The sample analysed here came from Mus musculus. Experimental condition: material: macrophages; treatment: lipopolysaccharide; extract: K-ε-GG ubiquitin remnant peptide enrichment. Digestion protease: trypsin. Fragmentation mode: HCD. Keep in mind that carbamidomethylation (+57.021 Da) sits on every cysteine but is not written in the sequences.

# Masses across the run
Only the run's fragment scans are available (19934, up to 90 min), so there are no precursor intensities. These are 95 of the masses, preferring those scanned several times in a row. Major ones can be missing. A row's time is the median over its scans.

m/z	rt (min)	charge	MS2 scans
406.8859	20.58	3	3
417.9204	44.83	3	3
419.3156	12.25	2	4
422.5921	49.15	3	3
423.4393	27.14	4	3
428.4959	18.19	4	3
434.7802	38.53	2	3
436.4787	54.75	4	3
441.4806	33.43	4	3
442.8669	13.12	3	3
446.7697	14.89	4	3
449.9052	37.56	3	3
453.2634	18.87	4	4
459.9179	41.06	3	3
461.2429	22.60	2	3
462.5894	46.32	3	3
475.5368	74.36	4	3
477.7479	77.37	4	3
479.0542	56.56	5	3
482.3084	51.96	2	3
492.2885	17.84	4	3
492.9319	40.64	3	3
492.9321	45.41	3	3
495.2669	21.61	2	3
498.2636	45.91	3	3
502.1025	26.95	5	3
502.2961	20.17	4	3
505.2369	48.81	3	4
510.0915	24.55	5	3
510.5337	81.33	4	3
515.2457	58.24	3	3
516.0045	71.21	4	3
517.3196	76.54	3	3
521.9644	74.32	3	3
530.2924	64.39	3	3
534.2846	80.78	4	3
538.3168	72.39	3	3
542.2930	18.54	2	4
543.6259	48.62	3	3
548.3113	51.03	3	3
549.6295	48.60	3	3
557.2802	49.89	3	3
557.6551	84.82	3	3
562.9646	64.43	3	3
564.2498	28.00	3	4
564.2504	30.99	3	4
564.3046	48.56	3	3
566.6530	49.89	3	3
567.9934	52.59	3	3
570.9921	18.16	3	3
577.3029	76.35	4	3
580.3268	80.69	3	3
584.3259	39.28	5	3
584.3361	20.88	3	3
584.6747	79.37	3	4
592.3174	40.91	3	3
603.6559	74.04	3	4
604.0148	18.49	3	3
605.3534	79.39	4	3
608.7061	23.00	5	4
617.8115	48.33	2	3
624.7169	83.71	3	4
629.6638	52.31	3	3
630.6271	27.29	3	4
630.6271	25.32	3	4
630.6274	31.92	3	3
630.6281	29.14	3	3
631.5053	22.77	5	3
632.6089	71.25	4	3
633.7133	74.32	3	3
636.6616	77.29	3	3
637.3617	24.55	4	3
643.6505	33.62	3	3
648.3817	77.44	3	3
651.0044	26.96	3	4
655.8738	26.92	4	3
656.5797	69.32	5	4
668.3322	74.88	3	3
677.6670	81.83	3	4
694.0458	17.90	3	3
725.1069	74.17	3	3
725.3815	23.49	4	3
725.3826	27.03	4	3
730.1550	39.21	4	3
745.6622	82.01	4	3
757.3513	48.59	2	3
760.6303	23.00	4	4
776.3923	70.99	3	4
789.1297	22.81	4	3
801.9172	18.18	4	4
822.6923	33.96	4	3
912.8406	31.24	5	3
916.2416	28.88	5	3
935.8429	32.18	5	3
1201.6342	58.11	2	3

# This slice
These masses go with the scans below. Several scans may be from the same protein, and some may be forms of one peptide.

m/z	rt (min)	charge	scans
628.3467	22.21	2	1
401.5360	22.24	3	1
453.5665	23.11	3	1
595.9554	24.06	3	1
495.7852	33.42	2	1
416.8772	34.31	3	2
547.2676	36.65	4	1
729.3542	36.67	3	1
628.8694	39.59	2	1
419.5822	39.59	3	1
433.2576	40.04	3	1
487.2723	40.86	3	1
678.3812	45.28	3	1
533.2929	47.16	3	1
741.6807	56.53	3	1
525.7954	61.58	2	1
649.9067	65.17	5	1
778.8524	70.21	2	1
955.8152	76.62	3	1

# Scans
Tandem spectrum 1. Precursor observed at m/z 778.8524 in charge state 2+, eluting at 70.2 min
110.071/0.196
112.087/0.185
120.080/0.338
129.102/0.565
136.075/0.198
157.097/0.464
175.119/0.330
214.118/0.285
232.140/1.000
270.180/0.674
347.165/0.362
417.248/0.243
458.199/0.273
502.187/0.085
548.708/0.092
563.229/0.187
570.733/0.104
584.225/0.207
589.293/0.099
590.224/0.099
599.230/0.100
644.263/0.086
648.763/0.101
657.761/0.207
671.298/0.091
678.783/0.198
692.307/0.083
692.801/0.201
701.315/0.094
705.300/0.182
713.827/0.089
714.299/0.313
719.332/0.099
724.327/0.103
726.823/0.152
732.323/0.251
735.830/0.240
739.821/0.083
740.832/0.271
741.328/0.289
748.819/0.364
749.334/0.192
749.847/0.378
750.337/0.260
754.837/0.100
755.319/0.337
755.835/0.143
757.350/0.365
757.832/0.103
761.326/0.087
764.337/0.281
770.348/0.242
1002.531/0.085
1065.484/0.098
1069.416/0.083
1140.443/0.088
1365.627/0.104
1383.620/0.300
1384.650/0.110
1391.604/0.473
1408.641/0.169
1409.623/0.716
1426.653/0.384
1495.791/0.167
Fragment matches: none
Best hit: unknown

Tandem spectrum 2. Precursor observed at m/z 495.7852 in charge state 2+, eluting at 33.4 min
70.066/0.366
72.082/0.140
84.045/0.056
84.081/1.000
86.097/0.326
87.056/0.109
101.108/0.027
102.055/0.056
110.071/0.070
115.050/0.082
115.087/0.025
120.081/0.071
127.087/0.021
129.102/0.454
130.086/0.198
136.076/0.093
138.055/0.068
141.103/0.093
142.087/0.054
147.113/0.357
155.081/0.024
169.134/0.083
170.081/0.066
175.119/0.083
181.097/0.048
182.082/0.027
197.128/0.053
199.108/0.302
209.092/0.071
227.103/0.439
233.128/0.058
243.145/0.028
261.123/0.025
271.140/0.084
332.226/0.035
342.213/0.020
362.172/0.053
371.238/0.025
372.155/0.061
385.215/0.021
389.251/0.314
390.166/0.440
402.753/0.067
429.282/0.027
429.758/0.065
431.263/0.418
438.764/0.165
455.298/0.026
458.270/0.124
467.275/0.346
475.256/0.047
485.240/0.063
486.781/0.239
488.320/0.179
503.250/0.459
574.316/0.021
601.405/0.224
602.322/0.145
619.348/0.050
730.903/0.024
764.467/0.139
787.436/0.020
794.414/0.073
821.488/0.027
Fragment matches:
y1	147.11
y2	389.25
y3	488.32
y4	601.41
b2	261.12
b3	390.17
b4	503.25
b5	602.32
y1-H2O	129.10
y1-NH3	130.09
y2-H2O	371.24
b2-CH4SO	197.13
b3-H2O	372.16
b4-H2O	485.24
a3	362.17
a4	475.26
precursor-H2O++	486.78
IVK(+114.04) internal	455.30
imm. V	72.08
imm. E-H2O	84.05
imm. K-NH3	84.08
imm. L/I	86.10
imm. K	101.11
imm. E	102.06
Best hit: LM(+15.99)EIVK(+114.04)K
Certainty: 0.95
Source protein: AP-3 complex subunit delta-1 (Ap3d1, O54774)

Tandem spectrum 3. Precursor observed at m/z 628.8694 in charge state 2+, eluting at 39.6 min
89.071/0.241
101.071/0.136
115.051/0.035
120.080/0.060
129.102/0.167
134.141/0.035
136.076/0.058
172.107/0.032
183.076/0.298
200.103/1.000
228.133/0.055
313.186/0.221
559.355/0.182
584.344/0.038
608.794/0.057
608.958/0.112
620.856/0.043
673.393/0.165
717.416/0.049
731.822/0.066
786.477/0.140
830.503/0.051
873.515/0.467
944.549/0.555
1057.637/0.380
Fragment matches:
y4	559.36
y5	673.39
y6	786.48
y7	873.52
y8	944.55
y9	1057.64
b2	200.10
b3	313.19
b6	584.34
y1-H2O	129.10
b2-NH3	183.08
a2	172.11
LN internal	228.13
imm. Q	101.07
Best hit: AQLASLNGK(+114.04)LK
Certainty: 0.95
Source protein: Deoxycytidine kinase (Dck, P43346)

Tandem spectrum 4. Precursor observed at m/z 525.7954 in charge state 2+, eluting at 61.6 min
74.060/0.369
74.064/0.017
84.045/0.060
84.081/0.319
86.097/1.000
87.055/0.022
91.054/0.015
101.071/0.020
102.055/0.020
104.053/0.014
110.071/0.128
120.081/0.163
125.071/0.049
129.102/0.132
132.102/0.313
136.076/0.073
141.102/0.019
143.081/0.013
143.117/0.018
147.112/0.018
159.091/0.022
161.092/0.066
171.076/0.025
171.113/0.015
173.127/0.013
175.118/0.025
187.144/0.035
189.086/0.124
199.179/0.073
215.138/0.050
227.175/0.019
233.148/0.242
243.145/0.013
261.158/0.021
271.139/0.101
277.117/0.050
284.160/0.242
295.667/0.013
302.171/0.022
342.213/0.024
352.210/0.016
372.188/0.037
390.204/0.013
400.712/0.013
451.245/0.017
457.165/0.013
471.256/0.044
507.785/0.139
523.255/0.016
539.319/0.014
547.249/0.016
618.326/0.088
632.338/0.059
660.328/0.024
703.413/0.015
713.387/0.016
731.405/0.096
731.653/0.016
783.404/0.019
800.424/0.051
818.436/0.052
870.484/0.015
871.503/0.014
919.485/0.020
Fragment matches:
y1	132.10
y2	233.15
b2	342.21
b3	471.26
b4	618.33
b5	731.41
b6	818.44
b7	919.49
y2-H2O	215.14
y3-H2O	302.17
b5-H2O	713.39
b6-H2O	800.42
b6-H2O++	400.71
b7-H2O++	451.25
a5	703.41
ST-CO internal	161.09
ST-H2O internal	171.08
ST internal	189.09
FL internal	261.16
EF internal	277.12
K(+114.04)E internal	372.19
EFL internal	390.20
K(+114.04)EFL internal	632.34
imm. T	74.06
imm. E-H2O	84.05
imm. L/I	86.10
imm. E	102.06
imm. F	120.08
Best hit: VK(+114.04)EFLSTL
Certainty: 0.99
Source protein: Deoxycytidine kinase (Dck, P43346)

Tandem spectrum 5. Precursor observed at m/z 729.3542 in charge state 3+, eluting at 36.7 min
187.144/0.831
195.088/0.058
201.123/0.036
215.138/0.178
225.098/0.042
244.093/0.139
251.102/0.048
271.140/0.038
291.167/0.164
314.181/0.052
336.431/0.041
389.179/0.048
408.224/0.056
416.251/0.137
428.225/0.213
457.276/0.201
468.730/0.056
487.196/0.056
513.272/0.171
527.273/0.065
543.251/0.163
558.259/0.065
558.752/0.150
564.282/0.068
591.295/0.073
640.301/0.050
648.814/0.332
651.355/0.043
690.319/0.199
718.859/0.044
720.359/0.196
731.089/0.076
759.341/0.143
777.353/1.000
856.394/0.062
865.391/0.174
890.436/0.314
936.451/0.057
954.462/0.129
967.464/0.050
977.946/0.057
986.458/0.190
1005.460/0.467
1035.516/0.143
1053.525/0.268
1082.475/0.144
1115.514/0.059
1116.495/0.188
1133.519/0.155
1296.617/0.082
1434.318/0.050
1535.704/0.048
Fragment matches:
y3	291.17
y4	428.23
y5	543.25
y6	690.32
y7	777.35
y7++	389.18
y8	890.44
y9	1005.46
y10	1133.52
y14	1535.70
y16++	865.39
y17++	986.46
b2	215.14
b3	457.28
b5	651.36
b8	954.46
b9	1053.53
b9++	527.27
b10++	591.30
b11	1296.62
b11++	648.81
y7-H2O	759.34
y10-H2O	1115.51
y10-NH3	1116.50
y10-H2O++	558.26
y10-NH3++	558.75
y16-H2O++	856.39
y17-NH3++	977.95
b8-H2O	936.45
b8-H2O++	468.73
b9-H2O	1035.52
b11-NH3++	640.30
a2	187.14
GH internal	195.09
IS internal	201.12
HS internal	225.10
QD internal	244.09
SFDH internal	487.20
Best hit: TLK(+114.04)GHTDSVQDISFDHSGK
Certainty: 0.99
Source protein: Platelet-activating factor acetylhydrolase IB subunit beta (Pafah1b1, P63005)

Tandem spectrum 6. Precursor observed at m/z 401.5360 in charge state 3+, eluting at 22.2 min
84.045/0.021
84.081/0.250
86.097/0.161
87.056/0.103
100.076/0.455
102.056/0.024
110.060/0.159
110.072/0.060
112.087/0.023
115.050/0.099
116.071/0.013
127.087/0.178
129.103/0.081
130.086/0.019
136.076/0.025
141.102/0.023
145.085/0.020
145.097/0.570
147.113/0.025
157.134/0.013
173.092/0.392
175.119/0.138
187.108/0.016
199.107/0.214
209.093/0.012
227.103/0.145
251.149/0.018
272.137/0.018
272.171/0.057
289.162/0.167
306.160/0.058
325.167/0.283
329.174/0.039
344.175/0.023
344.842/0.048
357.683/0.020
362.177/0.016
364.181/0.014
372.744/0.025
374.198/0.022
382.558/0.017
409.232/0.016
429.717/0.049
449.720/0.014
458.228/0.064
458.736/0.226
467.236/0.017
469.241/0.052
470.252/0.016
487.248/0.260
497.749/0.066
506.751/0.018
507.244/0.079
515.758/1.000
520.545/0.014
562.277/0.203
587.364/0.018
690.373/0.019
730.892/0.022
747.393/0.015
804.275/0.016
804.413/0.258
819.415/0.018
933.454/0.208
Fragment matches:
y1	175.12
y2	289.16
y2++	145.09
y4	562.28
y5	804.41
y6	933.45
y6++	467.24
y7++	515.76
y7+++	344.18
b2	173.09
y2-NH3	272.14
y6-H2O++	458.23
y7-H2O++	506.75
y7-NH3++	507.24
a2	145.10
TP internal	199.11
PE-H2O internal	209.09
PE internal	227.10
PEK(+114.04) internal	469.24
imm. E-H2O	84.05
imm. L/I	86.10
imm. N	87.06
imm. E	102.06
imm. R-NH3	112.09
Best hit: ATPEK(+114.04)CLNR
Certainty: 0.99
Source protein: Deoxycytidine kinase (Dck, P43346)

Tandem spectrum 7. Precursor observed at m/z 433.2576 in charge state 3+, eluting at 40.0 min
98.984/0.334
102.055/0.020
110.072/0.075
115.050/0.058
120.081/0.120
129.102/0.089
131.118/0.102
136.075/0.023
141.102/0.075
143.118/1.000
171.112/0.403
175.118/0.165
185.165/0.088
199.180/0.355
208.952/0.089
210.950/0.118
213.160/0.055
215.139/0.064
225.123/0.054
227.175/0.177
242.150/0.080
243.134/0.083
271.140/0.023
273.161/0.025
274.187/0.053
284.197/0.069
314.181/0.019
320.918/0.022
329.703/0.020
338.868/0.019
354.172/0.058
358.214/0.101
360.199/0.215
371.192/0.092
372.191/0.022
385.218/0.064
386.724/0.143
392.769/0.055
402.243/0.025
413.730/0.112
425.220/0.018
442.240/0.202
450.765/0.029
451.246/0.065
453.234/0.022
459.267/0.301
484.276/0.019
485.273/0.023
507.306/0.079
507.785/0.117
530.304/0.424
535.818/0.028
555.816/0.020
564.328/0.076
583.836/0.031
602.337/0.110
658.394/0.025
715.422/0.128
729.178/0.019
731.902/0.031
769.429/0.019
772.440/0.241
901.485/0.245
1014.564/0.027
Fragment matches:
y1	175.12
y2	274.19
y3	402.24
y4	459.27
y5	530.30
y6	772.44
y6++	386.72
y7	901.49
y7++	451.25
y8	1014.56
y8++	507.79
y9++	564.33
b2	171.11
b3	284.20
y3-NH3	385.22
y4-NH3	442.24
y9-NH3++	555.82
a2	143.12
VL-CO internal	185.17
LL-CO internal	199.18
VL internal	213.16
LE-CO internal	215.14
LE-H2O internal	225.12
LL internal	227.18
LE internal	243.13
K(+114.04)A internal	314.18
LEK(+114.04) internal	485.27
imm. E	102.06
Best hit: AVLLEK(+114.04)AGQVR
Certainty: 0.99
Source protein: Tumor protein p53-inducible nuclear protein 2 (Tp53inp2, Q8CFU8)

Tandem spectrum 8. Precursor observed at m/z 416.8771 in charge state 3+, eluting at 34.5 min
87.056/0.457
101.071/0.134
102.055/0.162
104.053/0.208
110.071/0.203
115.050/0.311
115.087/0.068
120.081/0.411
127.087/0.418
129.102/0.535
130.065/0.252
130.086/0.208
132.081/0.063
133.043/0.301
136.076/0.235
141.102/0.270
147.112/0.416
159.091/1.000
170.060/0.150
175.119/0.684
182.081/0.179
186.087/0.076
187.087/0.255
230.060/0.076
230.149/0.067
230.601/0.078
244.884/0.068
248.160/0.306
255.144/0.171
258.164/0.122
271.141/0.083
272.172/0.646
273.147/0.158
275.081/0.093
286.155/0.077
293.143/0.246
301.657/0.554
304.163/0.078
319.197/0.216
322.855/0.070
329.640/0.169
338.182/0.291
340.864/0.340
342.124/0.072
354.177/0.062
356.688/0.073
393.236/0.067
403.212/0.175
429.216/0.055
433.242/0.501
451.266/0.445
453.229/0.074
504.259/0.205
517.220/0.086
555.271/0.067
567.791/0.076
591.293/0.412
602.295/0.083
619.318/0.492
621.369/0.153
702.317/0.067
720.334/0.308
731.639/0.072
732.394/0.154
Fragment matches: none
Best hit: not identified

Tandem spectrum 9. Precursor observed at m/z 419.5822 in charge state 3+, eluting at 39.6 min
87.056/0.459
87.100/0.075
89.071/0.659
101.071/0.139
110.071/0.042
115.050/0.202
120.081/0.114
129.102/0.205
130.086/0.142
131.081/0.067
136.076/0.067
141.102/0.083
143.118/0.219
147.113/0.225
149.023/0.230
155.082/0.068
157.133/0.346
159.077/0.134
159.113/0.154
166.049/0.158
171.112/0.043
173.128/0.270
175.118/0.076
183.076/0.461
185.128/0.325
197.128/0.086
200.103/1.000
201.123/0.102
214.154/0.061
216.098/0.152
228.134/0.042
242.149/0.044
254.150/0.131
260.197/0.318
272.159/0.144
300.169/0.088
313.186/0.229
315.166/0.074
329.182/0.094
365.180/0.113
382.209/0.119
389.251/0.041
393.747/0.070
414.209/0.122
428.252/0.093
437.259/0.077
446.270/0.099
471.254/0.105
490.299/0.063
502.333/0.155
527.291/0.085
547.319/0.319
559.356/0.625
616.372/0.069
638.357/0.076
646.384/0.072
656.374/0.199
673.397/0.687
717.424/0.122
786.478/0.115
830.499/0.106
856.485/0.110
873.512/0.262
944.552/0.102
Same neutral mass as scan 3, at another charge and at about the same time. The peaks in common include that scan's b2, b3, y4, y5, y6, y7 and y8.
Fragment matches:
y1	147.11
y2	260.20
y3	502.33
y4	559.36
y5	673.40
y6	786.48
y6++	393.75
y7	873.51
y7++	437.26
y8	944.55
b2	200.10
b3	313.19
b5	471.25
y1-H2O	129.10
y1-NH3	130.09
y5-NH3	656.37
y7-NH3	856.49
y7-H2O++	428.25
b2-NH3	183.08
AS-CO internal	131.08
LA-CO internal	157.13
AS internal	159.08
SL-CO internal	173.13
LA internal	185.13
SL internal	201.12
QL-CO internal	214.15
LN internal	228.13
QL internal	242.15
LAS-H2O internal	254.15
LAS internal	272.16
SLN internal	315.17
NGK(+114.04) internal	414.21
LNGK(+114.04) internal	527.29
imm. N	87.06
imm. Q	101.07
Best hit: AQLASLNGK(+114.04)LK
Certainty: 0.99
Source protein: Deoxycytidine kinase (Dck, P43346)

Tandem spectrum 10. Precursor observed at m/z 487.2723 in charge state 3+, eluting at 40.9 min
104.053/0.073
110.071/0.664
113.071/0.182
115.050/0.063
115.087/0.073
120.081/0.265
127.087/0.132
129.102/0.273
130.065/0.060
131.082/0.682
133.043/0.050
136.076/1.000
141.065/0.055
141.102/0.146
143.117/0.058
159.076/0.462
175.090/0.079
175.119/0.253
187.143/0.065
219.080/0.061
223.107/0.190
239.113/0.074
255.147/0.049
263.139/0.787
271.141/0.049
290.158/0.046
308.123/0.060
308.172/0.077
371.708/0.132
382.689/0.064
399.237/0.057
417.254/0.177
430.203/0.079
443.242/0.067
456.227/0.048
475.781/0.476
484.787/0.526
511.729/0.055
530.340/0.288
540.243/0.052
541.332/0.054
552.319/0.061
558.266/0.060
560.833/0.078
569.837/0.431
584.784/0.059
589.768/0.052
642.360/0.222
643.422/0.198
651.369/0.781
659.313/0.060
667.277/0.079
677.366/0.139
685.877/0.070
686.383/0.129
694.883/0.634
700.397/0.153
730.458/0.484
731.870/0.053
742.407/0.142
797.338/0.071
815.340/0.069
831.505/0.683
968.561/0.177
Fragment matches:
y1	175.12
y2	417.25
y3	530.34
y4	643.42
y5	730.46
y6	831.51
y7	968.56
y7++	484.79
y8++	541.33
y9++	569.84
y10++	651.37
y11++	694.88
b2	159.08
y7-H2O++	475.78
y9-H2O++	560.83
y10-H2O++	642.36
y11-H2O++	685.88
b2-H2O	141.07
a2	131.08
HT internal	239.11
SYG internal	308.12
GLH internal	308.17
imm. H	110.07
imm. Y	136.08
Best hit: ASYGLHTSLLK(+114.04)R
Certainty: 0.99
Source protein: Sphingomyelin phosphodiesterase 4 (Smpd4, Q6ZPR5)

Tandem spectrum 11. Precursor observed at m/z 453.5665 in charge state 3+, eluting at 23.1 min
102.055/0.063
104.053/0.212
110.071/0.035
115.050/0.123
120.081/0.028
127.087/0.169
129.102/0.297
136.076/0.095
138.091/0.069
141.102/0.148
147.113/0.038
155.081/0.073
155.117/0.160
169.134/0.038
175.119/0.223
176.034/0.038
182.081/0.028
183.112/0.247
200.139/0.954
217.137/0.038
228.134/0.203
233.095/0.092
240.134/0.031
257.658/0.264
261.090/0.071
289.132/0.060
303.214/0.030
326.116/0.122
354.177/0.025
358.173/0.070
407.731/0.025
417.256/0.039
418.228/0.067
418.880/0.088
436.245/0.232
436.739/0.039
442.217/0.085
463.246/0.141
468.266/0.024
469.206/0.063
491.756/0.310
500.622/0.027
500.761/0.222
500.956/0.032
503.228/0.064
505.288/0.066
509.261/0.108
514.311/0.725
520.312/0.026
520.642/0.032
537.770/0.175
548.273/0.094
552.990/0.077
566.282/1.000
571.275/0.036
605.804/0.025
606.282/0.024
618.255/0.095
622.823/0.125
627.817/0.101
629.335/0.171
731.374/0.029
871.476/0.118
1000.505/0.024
Fragment matches:
y1	175.12
y2	303.21
y3	417.26
y4	514.31
y4++	257.66
y5	629.34
y6	871.48
y6++	436.25
y7++	500.76
y8++	566.28
y9++	622.82
b2	228.13
y7-H2O++	491.76
a2	200.14
ME-CO internal	233.10
ME internal	261.09
K(+114.04)D internal	358.17
MEK(+114.04) internal	503.23
MEK(+114.04)D internal	618.26
imm. E	102.06
imm. M	104.05
Best hit: NLMEK(+114.04)DPNKR
Certainty: 0.99
Source protein: Calcium/calmodulin-dependent protein kinase type 1D (Camk1d, Q8BW96)

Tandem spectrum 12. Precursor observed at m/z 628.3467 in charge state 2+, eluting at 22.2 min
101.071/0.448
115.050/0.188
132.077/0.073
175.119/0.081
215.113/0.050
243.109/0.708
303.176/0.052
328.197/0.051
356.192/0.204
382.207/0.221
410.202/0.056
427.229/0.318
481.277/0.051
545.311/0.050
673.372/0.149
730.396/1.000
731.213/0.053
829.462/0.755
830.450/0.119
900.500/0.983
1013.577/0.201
Fragment matches:
y1	175.12
y2	303.18
y3	545.31
y4	673.37
y5	730.40
y6	829.46
y7	900.50
y8	1013.58
b2	115.05
b3	243.11
b4	356.19
b5	427.23
b5-NH3	410.20
a3	215.11
a4	328.20
imm. Q	101.07
Best hit: GGQLAVGQK(+114.04)QR
Certainty: 0.99
Source protein: Antigen peptide transporter 2 (Tap2, P36371)

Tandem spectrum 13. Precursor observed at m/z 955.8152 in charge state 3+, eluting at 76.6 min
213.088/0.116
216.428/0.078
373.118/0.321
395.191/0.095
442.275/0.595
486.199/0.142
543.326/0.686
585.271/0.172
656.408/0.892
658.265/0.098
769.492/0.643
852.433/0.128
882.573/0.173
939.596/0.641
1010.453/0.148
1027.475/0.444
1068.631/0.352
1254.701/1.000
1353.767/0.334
Fragment matches:
y4	442.28
y5	543.33
y6	656.41
y7	769.49
y8	882.57
y9	939.60
y10	1068.63
y12	1254.70
y13	1353.77
b8	1027.48
b8-NH3	1010.45
PD internal	213.09
PDC internal	373.12
LPDC internal	486.20
PDCIV internal	585.27
Best hit: DENGK(+114.04)QQLPDCIVGEEGLILTPLGR
Certainty: 0.90
Source protein: Sphingomyelin phosphodiesterase 4 (Smpd4, Q6ZPR5)

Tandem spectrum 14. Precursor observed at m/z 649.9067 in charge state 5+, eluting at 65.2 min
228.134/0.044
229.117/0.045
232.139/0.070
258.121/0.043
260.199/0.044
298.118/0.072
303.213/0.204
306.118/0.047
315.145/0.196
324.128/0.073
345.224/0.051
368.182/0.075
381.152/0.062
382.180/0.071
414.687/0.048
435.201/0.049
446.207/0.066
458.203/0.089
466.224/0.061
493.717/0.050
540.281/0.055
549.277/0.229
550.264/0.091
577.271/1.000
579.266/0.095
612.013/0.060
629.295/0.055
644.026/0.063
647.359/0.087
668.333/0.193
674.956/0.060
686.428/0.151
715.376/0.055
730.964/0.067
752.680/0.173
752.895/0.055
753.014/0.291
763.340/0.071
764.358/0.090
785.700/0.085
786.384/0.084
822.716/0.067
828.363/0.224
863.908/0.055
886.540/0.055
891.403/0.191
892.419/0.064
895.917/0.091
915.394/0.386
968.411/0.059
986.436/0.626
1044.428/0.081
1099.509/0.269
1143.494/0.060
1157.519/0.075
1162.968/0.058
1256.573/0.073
Fragment matches:
y2	303.21
y5	668.33
y6	828.36
y6++	414.69
y7	915.39
y7++	458.20
y8	986.44
y8++	493.72
y9	1099.51
y9++	550.26
y15++	895.92
y19+++	752.68
y20+++	785.70
b3	324.13
b4	381.15
b6	577.27
b7	763.34
b7++	382.18
b8	891.40
b8++	446.21
y8-H2O	968.41
y15-CH4SO++	863.91
b3-H2O	306.12
a6	549.28
QV internal	228.13
AW internal	258.12
WQ internal	315.15
y19+++ 13C	753.01
Best hit: GHEGPVWQVAWAHPM(+15.99)YGNILASCSYDRK
Certainty: 0.90
Source protein: Protein SEC13 homolog (Sec13, Q9D1M0)

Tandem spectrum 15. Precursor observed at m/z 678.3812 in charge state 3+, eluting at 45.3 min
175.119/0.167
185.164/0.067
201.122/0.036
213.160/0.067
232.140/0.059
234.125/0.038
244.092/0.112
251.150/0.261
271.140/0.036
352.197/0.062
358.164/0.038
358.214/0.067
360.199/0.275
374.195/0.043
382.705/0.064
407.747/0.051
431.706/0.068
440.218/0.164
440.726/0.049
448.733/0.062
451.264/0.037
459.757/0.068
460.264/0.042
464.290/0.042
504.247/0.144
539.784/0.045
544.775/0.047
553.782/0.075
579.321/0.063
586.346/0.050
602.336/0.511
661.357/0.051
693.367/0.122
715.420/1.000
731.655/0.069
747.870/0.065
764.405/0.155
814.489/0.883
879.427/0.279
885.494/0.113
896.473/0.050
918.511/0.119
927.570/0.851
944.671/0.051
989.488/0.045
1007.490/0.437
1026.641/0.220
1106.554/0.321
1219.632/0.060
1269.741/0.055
Fragment matches:
y1	175.12
y2	232.14
y3	360.20
y4	602.34
y5	715.42
y5++	358.21
y6	814.49
y6++	407.75
y7	927.57
y7++	464.29
y8	1026.64
b2	251.15
b3	352.20
b4	451.26
b5	579.32
b6	693.37
b7	764.41
b7++	382.71
b8	879.43
b8++	440.22
b9	1007.49
b9++	504.25
b10	1106.55
b10++	553.78
b11	1219.63
b7-NH3++	374.20
b8-NH3++	431.71
b9-H2O	989.49
b10-H2O++	544.78
VL-CO internal	185.16
TV internal	201.12
VL internal	213.16
DQ internal	244.09
Best hit: LHTVQNADQVLVLK(+114.04)QGR
Certainty: 0.99
Source protein: Antigen peptide transporter 2 (Tap2, P36371)

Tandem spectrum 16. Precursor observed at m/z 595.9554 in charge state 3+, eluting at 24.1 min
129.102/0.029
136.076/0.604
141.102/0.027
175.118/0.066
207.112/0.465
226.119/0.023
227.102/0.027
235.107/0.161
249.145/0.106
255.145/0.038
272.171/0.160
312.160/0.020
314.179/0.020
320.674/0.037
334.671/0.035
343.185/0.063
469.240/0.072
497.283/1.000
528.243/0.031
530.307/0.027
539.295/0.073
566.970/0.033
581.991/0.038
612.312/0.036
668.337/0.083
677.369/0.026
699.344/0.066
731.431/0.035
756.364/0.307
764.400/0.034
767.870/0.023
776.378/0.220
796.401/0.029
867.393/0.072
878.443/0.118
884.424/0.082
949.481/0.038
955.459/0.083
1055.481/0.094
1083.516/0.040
Fragment matches:
y1	175.12
y2	272.17
y4	497.28
y4++	249.15
y5	612.31
y6	699.34
y7	756.36
y8	884.42
y9	955.46
y10	1083.52
y13++	776.38
b2	235.11
y2-NH3	255.15
y8-NH3	867.39
y13-NH3++	767.87
a2	207.11
PQ internal	226.12
PE internal	227.10
PEK(+114.04) internal	469.24
PEK(+114.04)QA internal	668.34
imm. Y	136.08
Best hit: YAPEK(+114.04)QAQGSDPQPR
Certainty: 0.99
Source protein: Sphingomyelin phosphodiesterase 4 (Smpd4, Q6ZPR5)

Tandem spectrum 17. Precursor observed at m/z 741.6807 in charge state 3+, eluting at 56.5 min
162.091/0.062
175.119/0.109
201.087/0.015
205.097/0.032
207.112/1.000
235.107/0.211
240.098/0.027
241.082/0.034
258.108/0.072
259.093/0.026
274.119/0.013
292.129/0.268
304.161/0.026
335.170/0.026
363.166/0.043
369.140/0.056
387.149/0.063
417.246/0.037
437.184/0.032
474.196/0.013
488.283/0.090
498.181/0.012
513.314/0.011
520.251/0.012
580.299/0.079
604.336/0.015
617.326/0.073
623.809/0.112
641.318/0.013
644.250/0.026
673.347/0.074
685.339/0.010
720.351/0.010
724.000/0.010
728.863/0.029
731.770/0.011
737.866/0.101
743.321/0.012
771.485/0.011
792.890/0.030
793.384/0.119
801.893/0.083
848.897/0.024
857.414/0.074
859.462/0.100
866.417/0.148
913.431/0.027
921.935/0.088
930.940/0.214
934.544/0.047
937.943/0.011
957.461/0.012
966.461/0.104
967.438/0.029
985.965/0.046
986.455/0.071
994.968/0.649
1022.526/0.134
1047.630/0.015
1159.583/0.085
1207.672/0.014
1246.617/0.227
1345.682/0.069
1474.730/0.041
Fragment matches:
y1	175.12
y2	304.16
y3	417.25
y4	488.28
y5	617.33
y6	859.46
y7	1022.53
y8	1159.58
y8++	580.30
y9	1246.62
y9++	623.81
y10	1345.68
y10++	673.35
y11	1474.73
y11++	737.87
y12++	801.89
y13++	866.42
y14++	930.94
y15++	966.46
y16++	994.97
b2	235.11
b3	292.13
b4	363.17
y11-H2O++	728.86
y12-H2O++	792.89
y12-NH3++	793.38
y13-H2O++	857.41
y14-H2O++	921.94
y15-H2O++	957.46
y16-H2O++	985.97
y16-NH3++	986.46
b3-H2O	274.12
b5-H2O	474.20
a2	207.11
a4	335.17
AE internal	201.09
FG internal	205.10
EQ-H2O internal	240.10
EE-H2O internal	241.08
EQ internal	258.11
EE internal	259.09
EEQ-H2O internal	369.14
EEQ internal	387.15
Best hit: SFGAEEQEVSHYK(+114.04)EALER
Certainty: 0.99
Source protein: Antigen peptide transporter 2 (Tap2, P36371)
Probable co-eluting peptide: LYCIYVAIGQKR, 2+, precursor 742.41. Ions: b3 437.18, y7 771.49, y8 934.54, y9 1047.63

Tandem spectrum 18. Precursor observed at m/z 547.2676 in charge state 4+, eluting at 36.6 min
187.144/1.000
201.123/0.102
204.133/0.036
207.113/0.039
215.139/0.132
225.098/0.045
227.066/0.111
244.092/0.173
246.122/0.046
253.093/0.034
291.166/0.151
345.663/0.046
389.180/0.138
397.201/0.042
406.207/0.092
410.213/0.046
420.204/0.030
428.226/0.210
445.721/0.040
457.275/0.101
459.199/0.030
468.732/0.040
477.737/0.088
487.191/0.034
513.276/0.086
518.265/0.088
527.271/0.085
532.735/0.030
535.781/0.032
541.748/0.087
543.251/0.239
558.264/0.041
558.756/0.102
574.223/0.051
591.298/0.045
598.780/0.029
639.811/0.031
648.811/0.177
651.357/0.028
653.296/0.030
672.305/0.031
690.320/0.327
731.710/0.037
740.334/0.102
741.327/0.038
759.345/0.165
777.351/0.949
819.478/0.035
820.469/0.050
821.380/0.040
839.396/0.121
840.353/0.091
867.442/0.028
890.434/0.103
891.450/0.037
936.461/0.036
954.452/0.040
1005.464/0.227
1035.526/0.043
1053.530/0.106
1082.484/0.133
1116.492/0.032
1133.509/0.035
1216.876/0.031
The same neutral mass as scan 5, at another charge and at about the same time. Shared peaks include scan 5's y3, y4, y5, y6, y7, y7++, y8 and y9.
Fragment matches:
y2	204.13
y3	291.17
y4	428.23
y5	543.25
y6	690.32
y6++	345.66
y7	777.35
y7++	389.18
y8	890.43
y8++	445.72
y9	1005.46
b2	215.14
b3	457.28
b5	651.36
b8++	477.74
b9	1053.53
b9++	527.27
b10++	591.30
b11++	648.81
y4-H2O	410.21
y6-H2O	672.31
y7-H2O	759.35
y10-NH3	1116.49
y10-NH3++	558.76
b8-H2O	936.46
b8-H2O++	468.73
b9-H2O	1035.53
b9-H2O++	518.27
b11-H2O++	639.81
a2	187.14
IS internal	201.12
HS internal	225.10
QD internal	244.09
DH internal	253.09
SFDH internal	487.19
Best hit: TLK(+114.04)GHTDSVQDISFDHSGK
Certainty: 0.99
Source protein: Platelet-activating factor acetylhydrolase IB subunit beta (Pafah1b1, P63005)

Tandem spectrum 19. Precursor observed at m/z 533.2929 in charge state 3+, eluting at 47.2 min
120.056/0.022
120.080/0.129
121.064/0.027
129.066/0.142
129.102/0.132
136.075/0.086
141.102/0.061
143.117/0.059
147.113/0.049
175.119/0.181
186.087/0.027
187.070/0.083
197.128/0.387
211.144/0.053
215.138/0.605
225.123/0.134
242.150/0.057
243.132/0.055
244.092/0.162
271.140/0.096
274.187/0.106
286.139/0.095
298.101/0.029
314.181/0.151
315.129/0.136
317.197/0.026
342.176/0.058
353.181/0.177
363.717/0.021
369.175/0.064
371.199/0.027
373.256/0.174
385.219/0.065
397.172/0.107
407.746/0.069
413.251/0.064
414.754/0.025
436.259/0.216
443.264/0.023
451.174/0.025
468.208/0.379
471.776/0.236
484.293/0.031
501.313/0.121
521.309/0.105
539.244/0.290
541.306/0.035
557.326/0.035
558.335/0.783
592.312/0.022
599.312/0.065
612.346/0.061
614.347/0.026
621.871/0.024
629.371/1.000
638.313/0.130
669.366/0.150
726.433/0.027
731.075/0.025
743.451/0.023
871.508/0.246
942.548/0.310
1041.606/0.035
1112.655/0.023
Fragment matches:
y1	175.12
y2	274.19
y3	373.26
y4	501.31
y5	558.34
y6	629.37
y7	871.51
y7++	436.26
y8	942.55
y8++	471.78
y9	1041.61
y9++	521.31
y10	1112.66
y11++	614.35
b2	243.13
y4-NH3	484.29
y5-NH3	541.31
y6-NH3	612.35
y12-H2O++	669.37
b2-H2O	225.12
b3-H2O	353.18
b4-H2O	468.21
b5-H2O	539.24
b6-H2O	638.31
a2	215.14
AG internal	129.07
GQ internal	186.09
DA internal	187.07
IQ internal	242.15
QD internal	244.09
DAV internal	286.14
AK(+114.04) internal	314.18
QDA internal	315.13
AK(+114.04)A internal	385.22
VAK(+114.04) internal	413.25
Best hit: EIQDAVAK(+114.04)AGQVVR
Certainty: 0.99
Source protein: Antigen peptide transporter 2 (Tap2, P36371)

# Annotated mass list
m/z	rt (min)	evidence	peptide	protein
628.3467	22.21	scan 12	GGQLAVGQK(+114.04)QR	Tap2
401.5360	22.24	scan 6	ATPEK(+114.04)CLNR	Dck
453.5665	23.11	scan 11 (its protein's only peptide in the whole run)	NLMEK(+114.04)DPNKR	Camk1d (rests on one peptide)
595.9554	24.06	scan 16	YAPEK(+114.04)QAQGSDPQPR	Smpd4
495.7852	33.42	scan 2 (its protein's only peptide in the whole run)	LM(+15.99)EIVK(+114.04)K	Ap3d1 (rests on one peptide)
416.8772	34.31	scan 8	unknown	-
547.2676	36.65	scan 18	TLK(+114.04)GHTDSVQDISFDHSGK	Pafah1b1
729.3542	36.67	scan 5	TLK(+114.04)GHTDSVQDISFDHSGK	Pafah1b1
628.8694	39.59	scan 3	AQLASLNGK(+114.04)LK	Dck
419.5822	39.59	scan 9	AQLASLNGK(+114.04)LK	Dck
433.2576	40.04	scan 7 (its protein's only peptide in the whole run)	AVLLEK(+114.04)AGQVR	Tp53inp2 (rests on one peptide)
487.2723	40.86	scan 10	ASYGLHTSLLK(+114.04)R	Smpd4
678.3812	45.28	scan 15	LHTVQNADQVLVLK(+114.04)QGR	Tap2
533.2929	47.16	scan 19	EIQDAVAK(+114.04)AGQVVR	Tap2
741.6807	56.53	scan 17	SFGAEEQEVSHYK(+114.04)EALER	Tap2
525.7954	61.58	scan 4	VK(+114.04)EFLSTL	Dck
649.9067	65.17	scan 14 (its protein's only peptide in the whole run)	GHEGPVWQVAWAHPM(+15.99)YGNILASCSYDRK	Sec13 (rests on one peptide)
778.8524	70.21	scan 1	unknown	-
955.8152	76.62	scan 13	DENGK(+114.04)QQLPDCIVGEEGLILTPLGR	Smpd4

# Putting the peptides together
- Scans 3, 4, 6 and 9: 3 peptides of Deoxycytidine kinase (Dck, P43346). These scans cover residues 107-117, 180-188 and 253-260 of its 260 residues.
- Scans 10, 13 and 16: 3 peptides of Sphingomyelin phosphodiesterase 4 (Smpd4, Q6ZPR5). These scans cover residues 227-238, 409-423 and 645-669 of its 823 residues.
- Scans 12, 15, 17 and 19: 4 peptides of Antigen peptide transporter 2 (Tap2, P36371). These scans cover residues 319-332, 343-360, 603-613 and 662-678 of its 702 residues.